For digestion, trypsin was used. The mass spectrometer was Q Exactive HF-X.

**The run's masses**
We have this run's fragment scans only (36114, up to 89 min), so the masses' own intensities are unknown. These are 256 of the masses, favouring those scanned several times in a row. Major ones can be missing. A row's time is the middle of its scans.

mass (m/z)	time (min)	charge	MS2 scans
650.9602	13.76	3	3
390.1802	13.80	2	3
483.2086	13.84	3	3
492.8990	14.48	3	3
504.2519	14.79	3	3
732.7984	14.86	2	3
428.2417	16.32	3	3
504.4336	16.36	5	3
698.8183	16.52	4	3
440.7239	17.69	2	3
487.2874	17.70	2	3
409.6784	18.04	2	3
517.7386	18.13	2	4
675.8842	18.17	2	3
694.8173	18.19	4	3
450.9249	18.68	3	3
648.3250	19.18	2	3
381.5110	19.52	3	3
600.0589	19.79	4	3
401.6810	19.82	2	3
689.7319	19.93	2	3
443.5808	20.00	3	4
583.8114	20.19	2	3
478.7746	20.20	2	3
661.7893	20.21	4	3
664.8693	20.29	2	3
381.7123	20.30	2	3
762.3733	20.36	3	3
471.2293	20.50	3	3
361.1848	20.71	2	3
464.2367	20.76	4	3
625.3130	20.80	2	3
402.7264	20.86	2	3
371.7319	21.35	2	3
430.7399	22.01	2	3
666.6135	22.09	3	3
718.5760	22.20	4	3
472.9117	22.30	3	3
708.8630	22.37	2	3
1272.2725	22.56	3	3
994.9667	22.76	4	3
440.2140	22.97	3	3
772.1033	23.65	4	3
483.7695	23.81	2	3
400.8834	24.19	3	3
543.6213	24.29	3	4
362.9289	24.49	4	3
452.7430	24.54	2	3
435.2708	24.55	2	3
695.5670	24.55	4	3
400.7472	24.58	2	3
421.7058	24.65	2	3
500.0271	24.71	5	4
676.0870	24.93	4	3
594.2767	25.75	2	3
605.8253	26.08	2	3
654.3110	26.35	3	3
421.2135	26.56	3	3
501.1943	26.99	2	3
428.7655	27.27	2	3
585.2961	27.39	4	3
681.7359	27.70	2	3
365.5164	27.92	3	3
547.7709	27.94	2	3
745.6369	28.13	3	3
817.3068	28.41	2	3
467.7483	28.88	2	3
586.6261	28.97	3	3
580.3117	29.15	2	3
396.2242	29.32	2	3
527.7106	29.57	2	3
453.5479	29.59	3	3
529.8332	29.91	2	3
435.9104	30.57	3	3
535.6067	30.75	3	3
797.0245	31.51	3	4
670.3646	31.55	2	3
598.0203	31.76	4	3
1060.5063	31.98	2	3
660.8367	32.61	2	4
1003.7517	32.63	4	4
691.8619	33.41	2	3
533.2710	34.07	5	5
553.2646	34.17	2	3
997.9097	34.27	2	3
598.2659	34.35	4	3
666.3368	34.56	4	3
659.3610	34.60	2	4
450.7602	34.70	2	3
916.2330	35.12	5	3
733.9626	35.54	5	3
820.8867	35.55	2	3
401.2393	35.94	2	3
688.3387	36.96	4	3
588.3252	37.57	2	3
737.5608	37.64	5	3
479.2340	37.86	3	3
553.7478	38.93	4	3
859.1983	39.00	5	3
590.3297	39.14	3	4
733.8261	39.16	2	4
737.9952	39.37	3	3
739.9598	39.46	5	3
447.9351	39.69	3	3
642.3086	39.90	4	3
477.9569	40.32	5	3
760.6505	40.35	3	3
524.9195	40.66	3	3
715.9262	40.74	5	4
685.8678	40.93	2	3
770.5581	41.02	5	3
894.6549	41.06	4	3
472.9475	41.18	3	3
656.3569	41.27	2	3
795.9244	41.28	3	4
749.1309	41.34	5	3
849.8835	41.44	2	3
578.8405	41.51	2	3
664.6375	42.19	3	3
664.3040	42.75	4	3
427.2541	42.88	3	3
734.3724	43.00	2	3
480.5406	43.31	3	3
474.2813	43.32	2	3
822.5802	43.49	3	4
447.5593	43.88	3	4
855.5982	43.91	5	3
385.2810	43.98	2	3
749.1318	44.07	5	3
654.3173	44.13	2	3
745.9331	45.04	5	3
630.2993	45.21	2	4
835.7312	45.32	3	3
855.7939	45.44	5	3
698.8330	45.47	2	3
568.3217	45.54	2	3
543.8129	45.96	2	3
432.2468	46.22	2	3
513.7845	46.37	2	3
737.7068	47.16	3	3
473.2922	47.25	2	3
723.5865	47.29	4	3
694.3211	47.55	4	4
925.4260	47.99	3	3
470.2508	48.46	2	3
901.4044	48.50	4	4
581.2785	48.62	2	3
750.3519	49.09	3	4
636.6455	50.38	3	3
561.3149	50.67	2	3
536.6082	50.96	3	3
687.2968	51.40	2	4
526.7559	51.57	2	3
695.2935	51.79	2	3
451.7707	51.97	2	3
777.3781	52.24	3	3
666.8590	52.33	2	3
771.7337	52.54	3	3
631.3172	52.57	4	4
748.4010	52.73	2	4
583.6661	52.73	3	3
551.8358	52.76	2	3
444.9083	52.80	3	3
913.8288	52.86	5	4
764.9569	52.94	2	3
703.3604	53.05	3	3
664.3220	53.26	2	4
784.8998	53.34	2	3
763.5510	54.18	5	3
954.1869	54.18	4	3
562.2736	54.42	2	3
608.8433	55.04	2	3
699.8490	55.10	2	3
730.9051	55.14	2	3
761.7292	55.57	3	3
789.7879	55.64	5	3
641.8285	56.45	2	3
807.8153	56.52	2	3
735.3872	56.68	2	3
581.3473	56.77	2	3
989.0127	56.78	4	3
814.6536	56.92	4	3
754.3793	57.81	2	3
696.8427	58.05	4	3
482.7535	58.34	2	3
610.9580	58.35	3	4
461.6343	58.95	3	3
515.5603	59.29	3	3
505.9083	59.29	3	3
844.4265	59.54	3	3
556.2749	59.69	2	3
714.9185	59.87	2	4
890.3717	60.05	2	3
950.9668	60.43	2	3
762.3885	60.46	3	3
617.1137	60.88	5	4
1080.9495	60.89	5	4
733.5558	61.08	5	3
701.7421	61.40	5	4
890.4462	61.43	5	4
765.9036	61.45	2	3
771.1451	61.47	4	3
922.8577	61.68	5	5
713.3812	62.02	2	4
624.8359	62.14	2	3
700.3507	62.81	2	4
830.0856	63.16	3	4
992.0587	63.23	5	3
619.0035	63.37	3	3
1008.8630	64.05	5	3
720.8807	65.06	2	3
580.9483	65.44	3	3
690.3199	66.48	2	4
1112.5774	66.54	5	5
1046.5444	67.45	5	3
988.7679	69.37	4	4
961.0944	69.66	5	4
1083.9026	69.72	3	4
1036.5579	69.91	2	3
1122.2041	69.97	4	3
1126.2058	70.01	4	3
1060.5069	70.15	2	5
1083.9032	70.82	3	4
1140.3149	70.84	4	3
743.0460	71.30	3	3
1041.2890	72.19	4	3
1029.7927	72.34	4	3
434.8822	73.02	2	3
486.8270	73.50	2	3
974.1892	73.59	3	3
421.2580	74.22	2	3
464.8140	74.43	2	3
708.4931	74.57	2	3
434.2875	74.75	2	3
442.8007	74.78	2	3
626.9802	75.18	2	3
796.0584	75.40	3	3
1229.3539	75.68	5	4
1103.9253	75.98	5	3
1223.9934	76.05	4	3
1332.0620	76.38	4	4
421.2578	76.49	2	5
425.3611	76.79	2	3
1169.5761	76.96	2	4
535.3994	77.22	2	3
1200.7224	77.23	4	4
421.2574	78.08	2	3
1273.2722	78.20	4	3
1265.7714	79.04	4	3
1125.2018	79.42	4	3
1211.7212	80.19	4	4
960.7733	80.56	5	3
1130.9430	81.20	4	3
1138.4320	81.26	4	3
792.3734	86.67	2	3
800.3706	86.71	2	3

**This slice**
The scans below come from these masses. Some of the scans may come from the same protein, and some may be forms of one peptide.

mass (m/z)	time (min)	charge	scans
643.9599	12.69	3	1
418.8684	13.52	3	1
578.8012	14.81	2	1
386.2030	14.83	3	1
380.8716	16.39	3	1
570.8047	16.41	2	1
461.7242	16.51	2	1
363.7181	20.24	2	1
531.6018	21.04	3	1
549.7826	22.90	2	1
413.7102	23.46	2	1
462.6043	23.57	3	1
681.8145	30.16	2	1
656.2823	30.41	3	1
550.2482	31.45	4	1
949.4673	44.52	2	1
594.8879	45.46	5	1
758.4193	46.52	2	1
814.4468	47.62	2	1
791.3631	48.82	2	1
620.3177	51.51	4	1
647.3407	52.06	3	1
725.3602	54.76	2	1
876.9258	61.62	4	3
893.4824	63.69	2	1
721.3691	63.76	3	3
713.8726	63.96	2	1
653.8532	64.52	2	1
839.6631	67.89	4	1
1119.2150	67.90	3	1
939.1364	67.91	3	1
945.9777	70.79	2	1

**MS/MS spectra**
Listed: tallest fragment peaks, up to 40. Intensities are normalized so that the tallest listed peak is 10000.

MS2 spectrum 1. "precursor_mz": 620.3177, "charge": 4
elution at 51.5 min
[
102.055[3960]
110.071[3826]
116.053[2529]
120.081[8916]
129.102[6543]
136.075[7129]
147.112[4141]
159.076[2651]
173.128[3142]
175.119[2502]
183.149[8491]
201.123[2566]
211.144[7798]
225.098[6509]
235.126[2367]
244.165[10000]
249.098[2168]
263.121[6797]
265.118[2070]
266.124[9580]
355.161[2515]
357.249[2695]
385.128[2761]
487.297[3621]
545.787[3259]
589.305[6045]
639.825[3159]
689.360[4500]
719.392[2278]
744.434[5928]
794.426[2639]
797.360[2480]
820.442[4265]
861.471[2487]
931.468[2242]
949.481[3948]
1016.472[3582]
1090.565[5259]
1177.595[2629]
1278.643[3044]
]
First choice: YETTIRPIC[Carbamidomethyl]LPC[Carbamidomethyl]TEGSIQALR
P(correct): 60%
Peak labels:
136.075  immonium Y
744.434  y7
102.055  immonium E
487.297  y4
175.119  y1
265.118  a2

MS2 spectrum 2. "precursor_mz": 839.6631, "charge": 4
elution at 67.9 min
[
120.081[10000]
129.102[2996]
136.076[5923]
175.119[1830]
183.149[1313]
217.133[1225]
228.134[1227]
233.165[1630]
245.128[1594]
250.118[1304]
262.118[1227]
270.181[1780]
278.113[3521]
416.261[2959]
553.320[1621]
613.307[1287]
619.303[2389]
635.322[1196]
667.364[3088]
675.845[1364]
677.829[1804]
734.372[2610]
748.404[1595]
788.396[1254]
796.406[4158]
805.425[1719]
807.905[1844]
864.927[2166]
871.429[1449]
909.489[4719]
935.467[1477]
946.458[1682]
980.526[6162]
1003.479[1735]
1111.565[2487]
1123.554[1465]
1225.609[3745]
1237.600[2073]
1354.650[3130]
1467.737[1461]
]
First choice: FPLYNLGFGNNLNYNFLENMALENHGLAR
P(correct): 95%
Peak labels:
120.081  immonium F
980.526  y9
136.076  immonium Y
909.489  y8
796.406  y7
1225.609  y11
278.113  int. YN
1354.650  y12
667.364  y6
416.261  y4
734.372  y13(2+)
1111.565  y10
864.927  y15(2+)
1237.600  b11
807.905  y14(2+)
175.119  y1
677.829  y12(2+)
1003.479  y17(2+)
805.425  b7
946.458  y16(2+)
553.320  y5
748.404  b6
245.128  b2
935.467  b8-NH3
1123.554  b10
1467.737  y13
250.118  int. YN-CO
613.307  y11(2+)
788.396  b7-NH3
228.134  int. NL
262.118  int. NF
217.133  a2
635.322  b5

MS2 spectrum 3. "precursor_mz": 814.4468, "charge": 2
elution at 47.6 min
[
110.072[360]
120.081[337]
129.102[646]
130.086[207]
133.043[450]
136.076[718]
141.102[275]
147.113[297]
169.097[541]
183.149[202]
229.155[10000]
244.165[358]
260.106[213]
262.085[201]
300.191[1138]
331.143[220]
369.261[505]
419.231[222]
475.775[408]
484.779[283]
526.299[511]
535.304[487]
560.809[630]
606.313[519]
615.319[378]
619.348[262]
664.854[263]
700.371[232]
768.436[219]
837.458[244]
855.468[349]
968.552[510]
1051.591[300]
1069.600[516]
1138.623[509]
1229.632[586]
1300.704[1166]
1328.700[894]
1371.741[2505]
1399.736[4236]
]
First choice: VLRPGSSASLTC[Carbamidomethyl]VAPL
P(correct): 99%
Peak labels:
229.155  y2
1399.736  b14
1371.741  a14
1300.704  a13
300.191  y3
1328.700  b13
1229.632  b12
169.097  int. AP
606.313  b12-H2O(2+)
1069.600  b11
526.299  b11-H2O(2+)
968.552  b10
369.261  b3
535.304  b11(2+)
133.043  immonium C(cam)
475.775  b10-H2O(2+)
615.319  b12(2+)
855.468  b9
1051.591  b11-H2O
484.779  b10(2+)
141.102  int. AP-CO
664.854  b13(2+)
837.458  b9-H2O
700.371  b14(2+)
419.231  b9-H2O(2+)
331.143  int. C[Carbamidomethyl]VA
768.436  b8
260.106  int. C[Carbamidomethyl]V
262.085  int. TC[Carbamidomethyl]

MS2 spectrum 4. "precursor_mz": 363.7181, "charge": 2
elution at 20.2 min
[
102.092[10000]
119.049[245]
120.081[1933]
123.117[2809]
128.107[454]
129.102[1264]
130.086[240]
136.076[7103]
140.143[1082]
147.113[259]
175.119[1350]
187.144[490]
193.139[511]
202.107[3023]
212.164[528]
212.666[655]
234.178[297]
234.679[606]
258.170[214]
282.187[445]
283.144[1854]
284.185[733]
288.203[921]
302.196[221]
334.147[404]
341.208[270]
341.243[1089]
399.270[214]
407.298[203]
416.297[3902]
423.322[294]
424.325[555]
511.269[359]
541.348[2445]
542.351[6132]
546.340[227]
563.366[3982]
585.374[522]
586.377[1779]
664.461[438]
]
First choice: SPS[Dehydrated]GKLR
P(correct): 65%
Close rivals: NAPVGIR 10%
The evidence is split between these peptides.
Peak labels (first sequence):
542.351  y5
416.297  y3
175.119  y1
288.203  y2
399.270  y3-NH3

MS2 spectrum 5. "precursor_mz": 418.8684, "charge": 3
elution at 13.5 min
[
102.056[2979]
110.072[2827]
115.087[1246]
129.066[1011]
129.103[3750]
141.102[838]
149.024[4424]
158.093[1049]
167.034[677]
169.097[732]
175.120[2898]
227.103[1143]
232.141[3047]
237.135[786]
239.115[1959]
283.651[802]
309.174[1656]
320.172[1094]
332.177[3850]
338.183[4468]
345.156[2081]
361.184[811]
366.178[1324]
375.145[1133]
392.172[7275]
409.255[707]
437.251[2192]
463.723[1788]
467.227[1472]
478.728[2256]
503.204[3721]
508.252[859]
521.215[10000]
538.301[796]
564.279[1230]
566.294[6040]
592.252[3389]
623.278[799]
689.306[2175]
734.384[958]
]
First choice: VTHVEPAEC[Carbamidomethyl]GR
P(correct): 99%
Peak labels:
521.215  y4
392.172  y3
566.294  b5
338.183  b3
332.177  b6(2+)
503.204  y4-H2O
592.252  y5
232.141  y2
102.056  immonium E
175.120  y1
110.072  immonium H
437.251  b4
689.306  y6
345.156  y6(2+)
239.115  int. TH
467.227  int. THVE
366.178  int. HVE
227.103  int. EP
375.145  y3-NH3
320.172  b3-H2O
158.093  y1-NH3
734.384  b7
141.102  int. PA-CO
283.651  b5(2+)
538.301  a5
237.135  int. HV
169.097  int. PA
409.255  a4

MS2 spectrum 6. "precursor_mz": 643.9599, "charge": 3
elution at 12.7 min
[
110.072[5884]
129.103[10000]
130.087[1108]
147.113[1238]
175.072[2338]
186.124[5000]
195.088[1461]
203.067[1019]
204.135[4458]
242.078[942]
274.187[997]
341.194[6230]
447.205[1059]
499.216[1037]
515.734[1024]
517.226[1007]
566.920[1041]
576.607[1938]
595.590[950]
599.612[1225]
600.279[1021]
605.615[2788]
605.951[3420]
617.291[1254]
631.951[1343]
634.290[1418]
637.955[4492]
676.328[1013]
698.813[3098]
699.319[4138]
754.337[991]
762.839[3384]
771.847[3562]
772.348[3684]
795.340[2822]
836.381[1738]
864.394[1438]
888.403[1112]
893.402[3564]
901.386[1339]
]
First choice: DSGKEQGPTHGHGWDHGK
P(correct): 99%
Peak labels:
129.103  y1-H2O
341.194  y3
110.072  immonium H
186.124  y2-H2O
637.955  precursor-H2O(3+)
204.135  y2
699.319  y6
772.348  y14(2+)+i
893.402  y8
771.847  y14(2+)
605.951  y17(3+)+i
762.839  y14-H2O(2+)
698.813  y13-NH3(2+)
795.340  b15(2+)
605.615  y17(3+)
175.072  a2
576.607  y16(3+)
836.381  y7
195.088  int. HG
634.290  y12-H2O(2+)
147.113  y1
130.087  y1-NH3
447.205  y8(2+)
499.216  b5-H2O
515.734  y9(2+)
203.067  b2
517.226  b5
242.078  b3-H2O

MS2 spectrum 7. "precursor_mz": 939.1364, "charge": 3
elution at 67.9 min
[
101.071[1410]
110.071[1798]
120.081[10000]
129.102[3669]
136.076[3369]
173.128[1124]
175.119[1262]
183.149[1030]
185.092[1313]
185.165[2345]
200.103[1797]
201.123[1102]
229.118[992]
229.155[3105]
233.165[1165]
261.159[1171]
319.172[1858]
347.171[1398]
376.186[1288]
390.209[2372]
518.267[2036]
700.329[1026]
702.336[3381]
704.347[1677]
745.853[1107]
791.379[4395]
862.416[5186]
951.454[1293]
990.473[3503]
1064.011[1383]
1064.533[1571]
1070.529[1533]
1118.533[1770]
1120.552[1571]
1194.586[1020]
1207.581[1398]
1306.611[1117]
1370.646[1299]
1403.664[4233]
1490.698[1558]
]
First choice: IDFLNNYALFLSPSTQQASWQASGR picked at isotope +1
P(correct): 99%
Peak labels:
120.081  immonium F
862.416  y8
791.379  y7
1403.664  y13
990.473  y9
702.336  y13(2+)
136.076  immonium Y
390.209  y4
518.267  y5
319.172  y3
200.103  int. QA
1118.533  y10
704.347  y6
1064.533  b9
1490.698  y14
101.071  immonium Q
185.092  int. SP
951.454  b8
376.186  b3
175.119  y1
261.159  int. FL
233.165  int. FL-CO
1306.611  y12
745.853  y14(2+)
201.123  a2
700.329  b6-NH3
1194.586  b10-NH3
229.118  b2

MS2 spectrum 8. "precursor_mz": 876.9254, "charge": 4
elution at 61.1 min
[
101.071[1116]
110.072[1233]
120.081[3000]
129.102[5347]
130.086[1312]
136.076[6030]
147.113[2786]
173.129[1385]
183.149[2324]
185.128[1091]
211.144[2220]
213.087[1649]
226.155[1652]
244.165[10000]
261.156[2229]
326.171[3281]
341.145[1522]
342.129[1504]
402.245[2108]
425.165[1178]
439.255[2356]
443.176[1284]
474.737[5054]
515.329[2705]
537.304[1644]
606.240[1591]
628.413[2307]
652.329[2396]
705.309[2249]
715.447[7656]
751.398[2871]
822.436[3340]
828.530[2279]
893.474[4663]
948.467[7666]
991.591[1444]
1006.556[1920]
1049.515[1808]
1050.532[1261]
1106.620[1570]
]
First choice: no confident match

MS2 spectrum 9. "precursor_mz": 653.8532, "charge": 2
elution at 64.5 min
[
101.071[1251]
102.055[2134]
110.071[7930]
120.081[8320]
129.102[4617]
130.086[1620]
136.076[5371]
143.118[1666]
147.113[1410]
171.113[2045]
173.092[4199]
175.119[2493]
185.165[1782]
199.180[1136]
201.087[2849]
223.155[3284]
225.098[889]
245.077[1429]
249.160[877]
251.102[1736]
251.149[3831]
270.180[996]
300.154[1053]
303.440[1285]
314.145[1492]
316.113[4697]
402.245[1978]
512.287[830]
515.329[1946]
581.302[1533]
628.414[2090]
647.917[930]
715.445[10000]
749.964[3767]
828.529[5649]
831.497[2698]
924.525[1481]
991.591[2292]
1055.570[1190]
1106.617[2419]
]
First choice: AEDYLSLILNR
P(correct): 99%
Peak labels:
715.445  y6
828.529  y7
136.076  immonium Y
316.113  b3
173.092  a2
201.087  b2
175.119  y1
1106.617  y9
991.591  y8
102.055  immonium E
628.414  y5
402.245  y3
515.329  y4
245.077  int. ED

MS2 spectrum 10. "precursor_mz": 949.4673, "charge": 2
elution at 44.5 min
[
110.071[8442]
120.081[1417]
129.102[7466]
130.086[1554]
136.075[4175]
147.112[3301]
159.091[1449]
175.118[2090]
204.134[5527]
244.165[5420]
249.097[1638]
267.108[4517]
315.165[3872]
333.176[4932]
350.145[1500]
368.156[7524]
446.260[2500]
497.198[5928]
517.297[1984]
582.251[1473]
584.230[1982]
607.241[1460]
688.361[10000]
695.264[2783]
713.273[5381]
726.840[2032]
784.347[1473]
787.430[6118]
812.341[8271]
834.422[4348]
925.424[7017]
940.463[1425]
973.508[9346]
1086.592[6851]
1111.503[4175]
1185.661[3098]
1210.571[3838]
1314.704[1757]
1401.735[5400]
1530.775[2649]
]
First choice: TEHESEVLWVGNAIEGK
P(correct): 99%
Peak labels:
688.361  y7
973.508  y9
110.071  immonium H
812.341  b7
368.156  b3
129.102  y1-H2O
925.424  b8
1086.592  y10
787.430  y8
497.198  b4
204.134  y2
1401.735  y13
713.273  b6
333.176  y3
267.108  int. EH
834.422  y15(2+)
1111.503  b9
315.165  y3-H2O
1210.571  b10
147.112  y1
1185.661  y11
695.264  b6-H2O
1530.775  y14
446.260  y4
726.840  b13(2+)
517.297  y5
584.230  b5
1314.704  y12
249.097  int. EH-H2O
130.086  y1-NH3
350.145  b3-H2O
784.347  a7
159.091  immonium W
940.463  precursor-H2O(2+)

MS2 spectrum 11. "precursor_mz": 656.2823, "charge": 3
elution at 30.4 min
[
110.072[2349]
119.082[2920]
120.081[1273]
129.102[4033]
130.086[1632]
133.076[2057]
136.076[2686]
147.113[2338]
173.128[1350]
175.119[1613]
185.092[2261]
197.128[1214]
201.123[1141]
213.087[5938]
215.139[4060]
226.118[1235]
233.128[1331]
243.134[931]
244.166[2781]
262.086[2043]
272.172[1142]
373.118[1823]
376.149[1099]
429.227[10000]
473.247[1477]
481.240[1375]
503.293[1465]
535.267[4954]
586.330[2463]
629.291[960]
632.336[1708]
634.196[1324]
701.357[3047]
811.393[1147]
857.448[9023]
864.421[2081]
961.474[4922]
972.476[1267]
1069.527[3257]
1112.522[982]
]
First choice: TC[Carbamidomethyl]PDC[Carbamidomethyl]PSTSPYDLSNPR
P(correct): 99%
Peak labels:
961.474  y8
701.357  y6
136.076  immonium Y
586.330  y5
864.421  y7
262.086  b2
373.118  int. C[Carbamidomethyl]PD
175.119  y1
473.247  y4
481.240  y8(2+)
634.196  b5
272.172  y2
376.149  int. PYD

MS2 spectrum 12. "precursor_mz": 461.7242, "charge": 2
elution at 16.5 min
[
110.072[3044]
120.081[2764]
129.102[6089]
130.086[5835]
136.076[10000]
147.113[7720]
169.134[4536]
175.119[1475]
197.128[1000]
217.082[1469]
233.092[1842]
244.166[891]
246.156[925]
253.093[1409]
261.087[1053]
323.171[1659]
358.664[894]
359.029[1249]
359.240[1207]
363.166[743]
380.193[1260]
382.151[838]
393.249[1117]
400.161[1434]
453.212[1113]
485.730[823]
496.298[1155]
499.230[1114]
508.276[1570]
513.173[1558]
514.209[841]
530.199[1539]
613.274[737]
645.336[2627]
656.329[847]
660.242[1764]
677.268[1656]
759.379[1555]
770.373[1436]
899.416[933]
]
First choice: YNHDFVK
P(correct): 99%
Peak labels:
136.076  immonium Y
147.113  y1
129.102  y1-H2O
130.086  y1-NH3
110.072  immonium H
120.081  immonium F
645.336  y5
660.242  b5-NH3
323.171  y5(2+)
677.268  b5
508.276  y4
513.173  b4-NH3
759.379  y6
530.199  b4
400.161  int. HDF
253.093  int. HD
380.193  y6(2+)
393.249  y3
499.230  int. HDFV
453.212  precursor-NH3(2+)
261.087  b2-NH3

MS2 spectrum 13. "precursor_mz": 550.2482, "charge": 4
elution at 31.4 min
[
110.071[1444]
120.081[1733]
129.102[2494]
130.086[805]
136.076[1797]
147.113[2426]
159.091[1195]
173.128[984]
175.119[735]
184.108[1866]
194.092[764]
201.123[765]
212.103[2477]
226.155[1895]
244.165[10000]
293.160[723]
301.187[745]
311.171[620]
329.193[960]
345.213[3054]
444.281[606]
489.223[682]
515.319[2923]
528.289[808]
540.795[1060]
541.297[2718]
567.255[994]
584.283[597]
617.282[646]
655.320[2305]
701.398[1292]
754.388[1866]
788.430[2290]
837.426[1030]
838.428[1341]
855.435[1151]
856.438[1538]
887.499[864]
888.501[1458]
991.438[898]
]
First choice: LSDNHSATYAFSENHYWR
P(correct): 60%
Peak labels:
136.076  immonium Y
120.081  immonium F
110.071  immonium H
159.091  immonium W
567.255  b5
173.128  a2
991.438  y7
201.123  b2
175.119  y1

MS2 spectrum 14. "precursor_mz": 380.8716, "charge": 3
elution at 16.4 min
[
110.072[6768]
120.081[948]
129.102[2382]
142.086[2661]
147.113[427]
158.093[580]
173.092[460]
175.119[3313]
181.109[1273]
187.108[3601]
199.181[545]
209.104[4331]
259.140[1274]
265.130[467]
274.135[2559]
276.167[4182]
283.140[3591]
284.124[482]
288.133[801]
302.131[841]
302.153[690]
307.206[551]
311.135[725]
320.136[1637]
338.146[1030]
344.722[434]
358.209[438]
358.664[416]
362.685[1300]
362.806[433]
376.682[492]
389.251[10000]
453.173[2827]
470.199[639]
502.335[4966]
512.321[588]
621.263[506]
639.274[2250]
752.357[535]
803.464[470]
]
First choice: HAEDK[Carboxymethyl]LITR
P(correct): 75%
Peak labels:
389.251  y3
110.072  immonium H
502.335  y4
209.104  b2
276.167  y2
175.119  y1
453.173  b4
639.274  b5
259.140  y2-NH3
181.109  a2
338.146  b3
311.135  b5-H2O(2+)
158.093  y1-NH3
752.357  b6
621.263  b5-H2O
376.682  b6(2+)
803.464  y6
344.722  y5(2+)

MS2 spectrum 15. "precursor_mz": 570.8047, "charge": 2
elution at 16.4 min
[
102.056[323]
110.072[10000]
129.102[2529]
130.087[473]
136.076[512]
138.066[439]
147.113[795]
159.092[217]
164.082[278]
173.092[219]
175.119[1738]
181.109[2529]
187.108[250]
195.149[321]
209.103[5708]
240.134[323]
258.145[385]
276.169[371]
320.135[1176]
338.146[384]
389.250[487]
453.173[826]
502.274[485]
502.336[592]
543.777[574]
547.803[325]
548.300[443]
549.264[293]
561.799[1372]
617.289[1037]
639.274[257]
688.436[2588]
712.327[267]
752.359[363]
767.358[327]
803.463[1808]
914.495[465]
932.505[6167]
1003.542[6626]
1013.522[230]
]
First choice: HAEDK[Carboxymethyl]LITR
P(correct): 75%
Peak labels:
110.072  immonium H
1003.542  y8
932.505  y7
209.103  b2
688.436  y5
181.109  a2
803.463  y6
175.119  y1
561.799  precursor-H2O(2+)
453.173  b4
502.336  y4
389.250  y3
502.274  y8(2+)
914.495  y7-H2O
338.146  b3
276.169  y2
752.359  b6
102.056  immonium E
639.274  b5

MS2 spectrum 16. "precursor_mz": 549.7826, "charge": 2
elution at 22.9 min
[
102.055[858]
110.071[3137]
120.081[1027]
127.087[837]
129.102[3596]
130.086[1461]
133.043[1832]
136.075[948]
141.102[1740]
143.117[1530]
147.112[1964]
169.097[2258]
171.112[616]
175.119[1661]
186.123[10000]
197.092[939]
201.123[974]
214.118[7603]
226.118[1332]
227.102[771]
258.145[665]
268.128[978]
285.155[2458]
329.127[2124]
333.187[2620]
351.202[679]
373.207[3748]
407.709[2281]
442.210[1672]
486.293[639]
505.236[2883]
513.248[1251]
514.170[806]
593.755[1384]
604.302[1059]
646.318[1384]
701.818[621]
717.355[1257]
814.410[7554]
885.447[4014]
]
First choice: NVAPAC[Carbamidomethyl]LPEK
P(correct): 99%
Peak labels:
186.123  a2
214.118  b2
814.410  y7
885.447  y8
373.207  y3
129.102  y1-H2O
285.155  b3
407.709  y7(2+)
169.097  int. AP
329.127  int. PAC[Carbamidomethyl]
147.112  y1
133.043  immonium C(cam)
141.102  int. AP-CO
442.210  int. PAC[Carbamidomethyl]L
143.117  int. VA-CO
130.086  y1-NH3
646.318  y5
717.355  y6
268.128  b3-NH3
197.092  b2-NH3
102.055  immonium E
227.102  int. PE
258.145  y2-H2O
486.293  y4
171.112  int. VA

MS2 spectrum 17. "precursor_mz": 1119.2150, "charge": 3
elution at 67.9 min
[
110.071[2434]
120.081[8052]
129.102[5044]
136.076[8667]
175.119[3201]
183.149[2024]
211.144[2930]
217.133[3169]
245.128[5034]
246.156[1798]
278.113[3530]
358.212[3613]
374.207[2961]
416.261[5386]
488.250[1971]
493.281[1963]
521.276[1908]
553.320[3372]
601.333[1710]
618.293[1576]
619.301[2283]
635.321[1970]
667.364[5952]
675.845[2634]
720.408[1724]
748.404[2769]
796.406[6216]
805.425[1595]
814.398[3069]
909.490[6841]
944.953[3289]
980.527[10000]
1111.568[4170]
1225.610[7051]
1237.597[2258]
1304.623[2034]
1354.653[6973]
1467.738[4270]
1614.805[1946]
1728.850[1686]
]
The same neutral mass as scan 2, at another charge and at about the same time. Shared peaks include that scan's y6, y7, y8, y9, y10, y11, y12 and y13.
First choice: FPLYNLGFGNNLNYNFLENMALENHGLAR
P(correct): 95%
Peak labels:
980.527  y9
136.076  immonium Y
120.081  immonium F
1225.610  y11
1354.653  y12
909.490  y8
796.406  y7
667.364  y6
416.261  y4
245.128  b2
1467.738  y13
1111.568  y10
358.212  b3
278.113  int. YN
553.320  y5
175.119  y1
217.133  a2
374.207  int. PLY
211.144  int. PL
748.404  b6
110.071  immonium H
1237.597  b11
1304.623  y23(2+)
183.149  int. PL-CO
488.250  int. PLYN
635.321  b5
493.281  a4
1614.805  y14
521.276  b4
246.156  y2
720.408  a6
601.333  int. PLYNL
1728.850  y15
805.425  b7
618.293  b5-NH3

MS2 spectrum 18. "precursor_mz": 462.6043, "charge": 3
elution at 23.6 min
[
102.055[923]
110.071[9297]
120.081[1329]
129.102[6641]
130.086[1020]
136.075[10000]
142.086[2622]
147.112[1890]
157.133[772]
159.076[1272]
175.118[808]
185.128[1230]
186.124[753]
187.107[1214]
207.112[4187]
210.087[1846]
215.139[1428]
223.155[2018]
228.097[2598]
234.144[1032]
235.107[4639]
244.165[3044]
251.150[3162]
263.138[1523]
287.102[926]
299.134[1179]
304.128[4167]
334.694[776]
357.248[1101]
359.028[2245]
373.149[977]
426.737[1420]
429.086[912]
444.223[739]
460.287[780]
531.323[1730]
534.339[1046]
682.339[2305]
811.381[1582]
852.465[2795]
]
First choice: HLAIVPSHAVVSR
P(correct): 99%
Peak labels:
110.071  immonium H
251.150  b2
852.465  y8
223.155  a2
531.323  y5
426.737  y8(2+)
534.339  b5
175.118  y1
460.287  y4
334.694  y6(2+)

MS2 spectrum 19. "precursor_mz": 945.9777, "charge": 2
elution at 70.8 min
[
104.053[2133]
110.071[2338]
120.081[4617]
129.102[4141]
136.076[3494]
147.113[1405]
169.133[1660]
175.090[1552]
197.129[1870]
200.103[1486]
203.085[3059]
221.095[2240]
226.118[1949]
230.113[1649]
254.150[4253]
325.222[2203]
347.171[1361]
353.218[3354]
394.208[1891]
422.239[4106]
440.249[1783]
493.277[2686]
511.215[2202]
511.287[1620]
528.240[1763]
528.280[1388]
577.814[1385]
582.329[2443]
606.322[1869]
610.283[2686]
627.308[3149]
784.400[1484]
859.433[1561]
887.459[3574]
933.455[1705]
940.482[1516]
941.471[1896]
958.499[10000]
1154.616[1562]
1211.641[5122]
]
First choice: VGAADNVFLAPVGVSAAMAM
P(correct): 90%
Peak labels:
958.499  b10
1211.641  b13
120.081  immonium F
254.150  int. PVG
129.102  a2
887.459  b9
353.218  int. PVGV
627.308  b7
203.085  y2-H2O
610.283  b7-NH3
221.095  y2
511.215  b6-NH3
104.053  immonium M
941.471  b10-NH3
197.129  int. PV
440.249  int. PVGVS
528.240  b6
933.455  y10
169.133  int. PV-CO
230.113  int. SAA
511.287  int. PVGVSA
1154.616  b12
940.482  b10-H2O
200.103  int. GAA

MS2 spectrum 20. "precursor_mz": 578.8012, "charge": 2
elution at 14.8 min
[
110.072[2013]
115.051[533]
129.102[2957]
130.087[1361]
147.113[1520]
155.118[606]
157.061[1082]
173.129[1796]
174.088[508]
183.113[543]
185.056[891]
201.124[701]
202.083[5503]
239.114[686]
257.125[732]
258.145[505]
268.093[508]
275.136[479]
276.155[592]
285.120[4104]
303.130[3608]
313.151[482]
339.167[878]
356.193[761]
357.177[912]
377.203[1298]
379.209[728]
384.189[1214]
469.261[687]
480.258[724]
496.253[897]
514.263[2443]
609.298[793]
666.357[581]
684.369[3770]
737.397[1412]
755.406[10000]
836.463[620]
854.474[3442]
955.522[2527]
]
First choice: SNTVAGIHTEK
P(correct): 99%
Peak labels:
755.406  y7
202.083  b2
285.120  b3-H2O
684.369  y6
303.130  b3
854.474  y8
129.102  y1-H2O
955.522  y9
514.263  y4
110.072  immonium H
173.129  int. TV-CO
147.113  y1
737.397  y7-H2O
130.087  y1-NH3
377.203  y3
384.189  b4-H2O
496.253  y4-H2O
185.056  b2-NH3
379.209  int. AGIH
201.124  int. TV
469.261  y9-H2O(2+)
239.114  int. HT
836.463  y8-H2O
276.155  y2
666.357  y6-H2O
183.113  int. TV-H2O
174.088  a2
258.145  y2-H2O
275.136  a3

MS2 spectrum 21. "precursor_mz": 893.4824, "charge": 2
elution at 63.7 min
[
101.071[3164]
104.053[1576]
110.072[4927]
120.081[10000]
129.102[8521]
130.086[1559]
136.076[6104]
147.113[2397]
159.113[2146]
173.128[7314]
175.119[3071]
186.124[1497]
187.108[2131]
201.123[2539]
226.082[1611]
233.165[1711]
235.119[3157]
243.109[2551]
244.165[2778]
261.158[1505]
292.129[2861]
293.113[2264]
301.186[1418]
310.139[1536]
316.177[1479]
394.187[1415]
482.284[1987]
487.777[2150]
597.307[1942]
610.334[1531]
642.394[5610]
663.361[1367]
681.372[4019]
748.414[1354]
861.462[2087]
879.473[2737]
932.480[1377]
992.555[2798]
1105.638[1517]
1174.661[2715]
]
First choice: HPVLYAPTILSVANQY
P(correct): 90%
Peak labels:
136.076  immonium Y
110.072  immonium H
681.372  b6
101.071  immonium Q
235.119  b2
292.129  y2-H2O
992.555  b9
879.473  b8
1174.661  b11-H2O
293.113  y2-NH3
487.777  b9-H2O(2+)
861.462  b8-H2O
310.139  y2
610.334  b5
1105.638  b10
316.177  b3-H2O
663.361  b6-H2O

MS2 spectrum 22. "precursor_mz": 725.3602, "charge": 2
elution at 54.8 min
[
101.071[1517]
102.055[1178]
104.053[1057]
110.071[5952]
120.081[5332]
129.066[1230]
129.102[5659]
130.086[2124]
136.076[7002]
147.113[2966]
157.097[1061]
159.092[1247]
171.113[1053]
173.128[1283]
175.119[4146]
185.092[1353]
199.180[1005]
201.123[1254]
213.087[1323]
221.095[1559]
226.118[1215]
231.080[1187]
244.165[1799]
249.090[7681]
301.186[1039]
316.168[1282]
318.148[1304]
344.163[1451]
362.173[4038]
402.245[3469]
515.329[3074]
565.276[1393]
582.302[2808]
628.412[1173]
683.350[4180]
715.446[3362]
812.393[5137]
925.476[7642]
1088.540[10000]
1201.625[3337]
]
First choice: M[Oxidation]TLYLETPYFR
P(correct): 99%
Peak labels:
1088.540  y8
249.090  b2
925.476  y7
136.076  immonium Y
120.081  immonium F
812.393  y6
683.350  y5
175.119  y1
362.173  b3
1201.625  y9
582.302  y4
221.095  a2
344.163  b3-H2O
565.276  y4-NH3
185.092  b2-CH4SO
231.080  b2-H2O
102.055  immonium E
104.053  immonium M

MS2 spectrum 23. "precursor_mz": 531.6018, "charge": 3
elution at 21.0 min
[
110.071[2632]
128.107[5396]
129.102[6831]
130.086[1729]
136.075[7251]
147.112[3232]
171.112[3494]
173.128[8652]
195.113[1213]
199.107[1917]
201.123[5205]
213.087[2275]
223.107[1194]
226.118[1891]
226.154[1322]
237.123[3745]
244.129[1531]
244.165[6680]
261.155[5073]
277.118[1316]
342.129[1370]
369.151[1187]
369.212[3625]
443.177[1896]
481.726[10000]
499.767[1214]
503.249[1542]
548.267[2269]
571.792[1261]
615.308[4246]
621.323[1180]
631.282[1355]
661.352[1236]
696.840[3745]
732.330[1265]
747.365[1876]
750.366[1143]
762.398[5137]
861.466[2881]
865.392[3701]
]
First choice: VTYSSGHVTLSAENK
P(correct): 99%
Peak labels:
173.128  a2
136.075  immonium Y
129.102  y1-H2O
201.123  b2
762.398  y7
261.155  y2
615.308  y12(2+)
696.840  y13(2+)
147.112  y1
861.466  y8
110.071  immonium H
548.267  y5
747.365  y14(2+)
130.086  y1-NH3
244.129  y2-NH3
732.330  b7
571.792  y11(2+)
661.352  y6
499.767  y9(2+)
369.151  int. SSGH

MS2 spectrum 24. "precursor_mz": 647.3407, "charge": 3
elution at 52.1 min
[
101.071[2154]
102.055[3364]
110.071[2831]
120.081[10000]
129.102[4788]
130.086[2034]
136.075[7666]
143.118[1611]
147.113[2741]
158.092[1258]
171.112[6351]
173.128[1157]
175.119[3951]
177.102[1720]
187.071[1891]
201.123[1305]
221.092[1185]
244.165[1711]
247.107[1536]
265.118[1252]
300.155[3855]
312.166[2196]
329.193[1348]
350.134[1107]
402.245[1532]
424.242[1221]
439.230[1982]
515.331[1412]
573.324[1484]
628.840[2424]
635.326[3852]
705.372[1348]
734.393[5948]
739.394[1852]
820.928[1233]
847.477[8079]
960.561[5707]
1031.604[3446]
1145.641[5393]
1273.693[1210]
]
First choice: LGEYGFQNE[Dehydrated]LIVRYTR
P(correct): 70%
Close rivals: LGEYGFQNELIVRYT[Dehydrated]R 15%
Localization is not certain.
Peak labels (first sequence):
120.081  immonium F
136.075  immonium Y
171.112  b2
1145.641  y9
175.119  y1
300.155  b3
1031.604  y8
102.055  immonium E
628.840  y10-NH3(2+)
101.071  immonium Q
439.230  y3
187.071  int. GE
739.394  y12(2+)
143.118  a2
247.107  int. YT-H2O
573.324  y9(2+)
158.092  y1-NH3
265.118  int. YT
820.928  y13(2+)
1273.693  y10
221.092  int. YG
350.134  int. GEY

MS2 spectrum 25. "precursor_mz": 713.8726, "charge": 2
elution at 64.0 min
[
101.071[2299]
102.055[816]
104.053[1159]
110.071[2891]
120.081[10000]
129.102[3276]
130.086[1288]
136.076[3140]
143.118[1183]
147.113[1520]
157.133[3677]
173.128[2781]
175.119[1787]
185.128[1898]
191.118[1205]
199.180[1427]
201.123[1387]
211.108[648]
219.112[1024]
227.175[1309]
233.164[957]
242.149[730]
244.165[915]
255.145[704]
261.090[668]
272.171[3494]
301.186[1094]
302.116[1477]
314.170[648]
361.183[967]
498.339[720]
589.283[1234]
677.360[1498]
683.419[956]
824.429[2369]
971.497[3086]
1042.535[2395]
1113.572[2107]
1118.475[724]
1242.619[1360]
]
First choice: AIQ[Deamidated]AAFFYLEPR
P(correct): 99%
Peak labels:
120.081  immonium F
157.133  a2
272.171  y2
136.076  immonium Y
971.497  y7
1042.535  y8
824.429  y6
1113.572  y9
185.128  b2
175.119  y1
677.360  y5
1242.619  y10
191.118  int. AF-CO
219.112  int. AF
102.055  immonium E
255.145  y2-NH3
314.170  b3

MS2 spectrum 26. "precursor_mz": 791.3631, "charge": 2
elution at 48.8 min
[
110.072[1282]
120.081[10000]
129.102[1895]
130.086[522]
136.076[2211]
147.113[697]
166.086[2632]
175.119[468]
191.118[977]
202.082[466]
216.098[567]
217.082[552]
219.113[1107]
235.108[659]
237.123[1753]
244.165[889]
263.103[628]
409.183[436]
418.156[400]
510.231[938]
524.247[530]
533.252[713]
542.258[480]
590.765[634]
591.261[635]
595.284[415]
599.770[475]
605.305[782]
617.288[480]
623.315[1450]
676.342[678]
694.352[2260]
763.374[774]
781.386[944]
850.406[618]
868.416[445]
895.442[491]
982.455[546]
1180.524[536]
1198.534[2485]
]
First choice: VDGHTLASSNTDFAF
P(correct): 99%
Peak labels:
120.081  immonium F
166.086  y1
1198.534  b12
694.352  b7
237.123  y2
623.315  b6
110.072  immonium H
219.113  y2-H2O
781.386  b8
510.231  b5
605.305  b6-H2O
763.374  b8-H2O
533.252  b11-H2O(2+)
676.342  b7-H2O
235.108  int. DF-CO
591.261  b12-NH3(2+)
590.765  b12-H2O(2+)
263.103  int. DF
850.406  b9-H2O
216.098  int. NT
217.082  int. TD
982.455  b10
1180.524  b12-H2O
542.258  b11(2+)
599.770  b12(2+)
202.082  int. SN
868.416  b9
409.183  b4
418.156  int. SNTD

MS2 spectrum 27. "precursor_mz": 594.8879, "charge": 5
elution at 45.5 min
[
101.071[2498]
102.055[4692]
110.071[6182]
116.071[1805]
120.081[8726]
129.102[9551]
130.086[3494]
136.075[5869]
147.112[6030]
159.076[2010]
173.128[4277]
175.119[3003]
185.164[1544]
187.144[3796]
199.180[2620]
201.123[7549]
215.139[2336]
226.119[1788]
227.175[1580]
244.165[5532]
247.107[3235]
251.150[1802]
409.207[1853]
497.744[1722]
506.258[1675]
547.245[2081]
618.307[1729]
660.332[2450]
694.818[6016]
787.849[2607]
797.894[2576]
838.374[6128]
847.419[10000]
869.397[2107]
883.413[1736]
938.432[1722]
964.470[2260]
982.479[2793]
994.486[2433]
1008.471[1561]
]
First choice: LTDSEHTVVLTVTGEPC[Carbamidomethyl]HFPFQYHR
P(correct): 90%
Peak labels:
847.419  y6
120.081  immonium F
201.123  int. TV
110.071  immonium H
838.374  y13(2+)
694.818  y10(2+)
136.075  immonium Y
102.055  immonium E
173.128  int. TV-CO
187.144  a2
175.119  y1
982.479  b9
787.849  y12(2+)
101.071  immonium Q
994.486  y7
215.139  b2
964.470  b9-H2O
159.076  int. TG
883.413  b8
497.744  y7(2+)
938.432  y15(2+)

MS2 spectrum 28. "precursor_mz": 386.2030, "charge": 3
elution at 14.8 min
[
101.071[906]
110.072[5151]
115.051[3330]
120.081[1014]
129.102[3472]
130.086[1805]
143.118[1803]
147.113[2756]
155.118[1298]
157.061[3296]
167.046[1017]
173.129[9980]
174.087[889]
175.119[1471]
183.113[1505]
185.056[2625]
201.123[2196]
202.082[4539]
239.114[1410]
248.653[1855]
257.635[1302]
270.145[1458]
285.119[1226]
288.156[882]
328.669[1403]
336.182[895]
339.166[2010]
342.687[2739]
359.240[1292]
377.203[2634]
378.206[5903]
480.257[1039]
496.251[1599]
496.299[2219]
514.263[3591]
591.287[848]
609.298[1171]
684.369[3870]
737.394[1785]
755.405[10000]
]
The same neutral mass as scan 20, in a different charge state and at about the same time. Shared peaks include that scan's b2, y1, y3, y4, y6 and y7.
First choice: SNTVAGIHTEK
P(correct): 99%
Peak labels:
755.405  y7
173.129  int. TV-CO
378.206  y7(2+)
110.072  immonium H
202.082  b2
684.369  y6
514.263  y4
129.102  y1-H2O
147.113  y1
342.687  y6(2+)
377.203  y3
185.056  b2-NH3
201.123  int. TV
130.086  y1-NH3
737.394  y7-H2O
496.251  y4-H2O
183.113  int. TV-H2O
239.114  int. HT
257.635  y4(2+)
285.119  b3-H2O
174.087  a2

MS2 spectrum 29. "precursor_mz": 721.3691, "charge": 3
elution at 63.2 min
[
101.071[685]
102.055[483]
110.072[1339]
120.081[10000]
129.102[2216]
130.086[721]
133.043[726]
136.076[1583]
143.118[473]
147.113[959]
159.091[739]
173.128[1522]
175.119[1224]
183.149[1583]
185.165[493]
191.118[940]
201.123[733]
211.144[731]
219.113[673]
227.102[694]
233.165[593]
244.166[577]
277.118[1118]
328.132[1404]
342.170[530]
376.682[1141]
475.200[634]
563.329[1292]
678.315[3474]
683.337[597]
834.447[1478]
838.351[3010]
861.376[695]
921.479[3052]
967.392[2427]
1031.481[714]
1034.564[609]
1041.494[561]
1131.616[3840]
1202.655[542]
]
First choice: PGSSASLTC[Carbamidomethyl]VAPLSGVDFQLR
P(correct): 90%
Peak labels:
120.081  immonium F
1131.616  y10
921.479  y8
183.149  int. PL-CO
173.128  int. SL-CO
834.447  y7
563.329  y4
175.119  y1
201.123  int. SL
211.144  int. PL
133.043  immonium C(cam)
1031.481  b11
861.376  b9
101.071  immonium Q
1034.564  y9
683.337  b8-H2O
1202.655  y11

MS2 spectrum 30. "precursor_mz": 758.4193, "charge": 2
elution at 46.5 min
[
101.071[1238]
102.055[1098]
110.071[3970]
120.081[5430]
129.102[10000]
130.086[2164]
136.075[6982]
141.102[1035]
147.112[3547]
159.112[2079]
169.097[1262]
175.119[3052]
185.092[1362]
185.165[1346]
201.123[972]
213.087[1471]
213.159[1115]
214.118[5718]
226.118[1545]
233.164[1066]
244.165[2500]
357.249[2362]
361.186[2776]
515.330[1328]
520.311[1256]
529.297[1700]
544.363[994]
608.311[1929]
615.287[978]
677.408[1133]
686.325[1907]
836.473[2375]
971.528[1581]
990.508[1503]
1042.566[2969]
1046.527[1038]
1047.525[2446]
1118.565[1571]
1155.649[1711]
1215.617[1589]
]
First choice: VNFLASNLHYPLK
P(correct): 99%
Peak labels:
129.102  y1-H2O
136.075  immonium Y
214.118  b2
120.081  immonium F
110.071  immonium H
147.112  y1
1042.566  y9
361.186  b3
357.249  y3
130.086  y1-NH3
1155.649  y10
971.528  y8
520.311  y4

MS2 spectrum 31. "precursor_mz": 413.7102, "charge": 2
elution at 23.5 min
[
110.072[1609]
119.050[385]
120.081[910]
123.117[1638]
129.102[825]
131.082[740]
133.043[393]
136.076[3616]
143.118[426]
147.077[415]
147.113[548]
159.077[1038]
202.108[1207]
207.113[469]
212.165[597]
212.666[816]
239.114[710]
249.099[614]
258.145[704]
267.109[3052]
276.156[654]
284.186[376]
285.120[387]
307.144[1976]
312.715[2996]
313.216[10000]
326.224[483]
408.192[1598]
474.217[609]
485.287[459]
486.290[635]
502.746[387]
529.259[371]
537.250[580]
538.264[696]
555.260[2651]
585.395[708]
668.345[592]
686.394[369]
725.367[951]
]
First choice: TGIFTC[Carbamidomethyl]K
P(correct): 99%
Peak labels:
555.260  y4
307.144  y2
408.192  y3
159.077  b2
725.367  y6
120.081  immonium F
129.102  y1-H2O
131.082  a2
668.345  y5
537.250  y4-H2O
147.113  y1
133.043  immonium C(cam)

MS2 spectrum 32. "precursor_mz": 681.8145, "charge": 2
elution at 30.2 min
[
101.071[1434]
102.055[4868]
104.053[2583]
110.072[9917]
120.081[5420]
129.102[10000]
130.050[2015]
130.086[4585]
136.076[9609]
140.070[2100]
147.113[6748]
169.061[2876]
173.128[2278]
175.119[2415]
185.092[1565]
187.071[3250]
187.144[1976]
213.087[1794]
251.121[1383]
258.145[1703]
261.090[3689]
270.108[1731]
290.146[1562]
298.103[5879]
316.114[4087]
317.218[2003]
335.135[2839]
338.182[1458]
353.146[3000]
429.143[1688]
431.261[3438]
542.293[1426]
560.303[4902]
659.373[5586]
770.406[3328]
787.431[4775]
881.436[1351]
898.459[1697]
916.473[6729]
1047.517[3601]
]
First choice: EGEMEQVENGLK
P(correct): 99%
Peak labels:
129.102  y1-H2O
147.113  y1
916.473  y8
298.103  b3-H2O
659.373  y6
560.303  y5
102.055  a1
787.431  y7
130.086  y1-NH3
316.114  b3
261.090  int. EM
1047.517  y9
431.261  y4
770.406  y7-NH3
187.071  b2
169.061  b2-H2O
104.053  immonium M
317.218  y3
898.459  y8-H2O
429.143  b4-H2O
101.071  immonium Q
542.293  y5-H2O

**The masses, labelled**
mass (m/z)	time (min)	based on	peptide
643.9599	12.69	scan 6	DSGKEQGPTHGHGWDHGK
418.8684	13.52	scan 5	VTHVEPAEC[Carbamidomethyl]GR
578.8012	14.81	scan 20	SNTVAGIHTEK
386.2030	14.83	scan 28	SNTVAGIHTEK
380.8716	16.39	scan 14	HAEDK[Carboxymethyl]LITR (uncertain)
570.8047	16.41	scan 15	HAEDK[Carboxymethyl]LITR (uncertain)
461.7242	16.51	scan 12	YNHDFVK
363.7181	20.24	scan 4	SPS[Dehydrated]GKLR (uncertain)
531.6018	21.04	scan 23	VTYSSGHVTLSAENK
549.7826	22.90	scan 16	NVAPAC[Carbamidomethyl]LPEK
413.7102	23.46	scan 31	TGIFTC[Carbamidomethyl]K
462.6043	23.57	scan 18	HLAIVPSHAVVSR
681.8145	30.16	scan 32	EGEMEQVENGLK
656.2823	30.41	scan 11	TC[Carbamidomethyl]PDC[Carbamidomethyl]PSTSPYDLSNPR
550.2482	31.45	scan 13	LSDNHSATYAFSENHYWR (uncertain)
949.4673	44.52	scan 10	TEHESEVLWVGNAIEGK
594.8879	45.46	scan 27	LTDSEHTVVLTVTGEPC[Carbamidomethyl]HFPFQYHR
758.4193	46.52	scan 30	VNFLASNLHYPLK
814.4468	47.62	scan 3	VLRPGSSASLTC[Carbamidomethyl]VAPL
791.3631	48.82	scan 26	VDGHTLASSNTDFAF
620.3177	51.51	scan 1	YETTIRPIC[Carbamidomethyl]LPC[Carbamidomethyl]TEGSIQALR (uncertain)
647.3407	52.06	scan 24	LGEYGFQNE[Dehydrated]LIVRYTR (site uncertain)
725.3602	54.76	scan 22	M[Oxidation]TLYLETPYFR
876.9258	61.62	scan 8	unknown
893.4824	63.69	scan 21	HPVLYAPTILSVANQY
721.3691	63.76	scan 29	PGSSASLTC[Carbamidomethyl]VAPLSGVDFQLR
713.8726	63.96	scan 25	AIQ[Deamidated]AAFFYLEPR
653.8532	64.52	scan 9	AEDYLSLILNR
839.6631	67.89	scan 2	FPLYNLGFGNNLNYNFLENMALENHGLAR
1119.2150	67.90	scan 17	FPLYNLGFGNNLNYNFLENMALENHGLAR
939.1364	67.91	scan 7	IDFLNNYALFLSPSTQQASWQASGR picked at isotope +1
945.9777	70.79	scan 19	VGAADNVFLAPVGVSAAMAM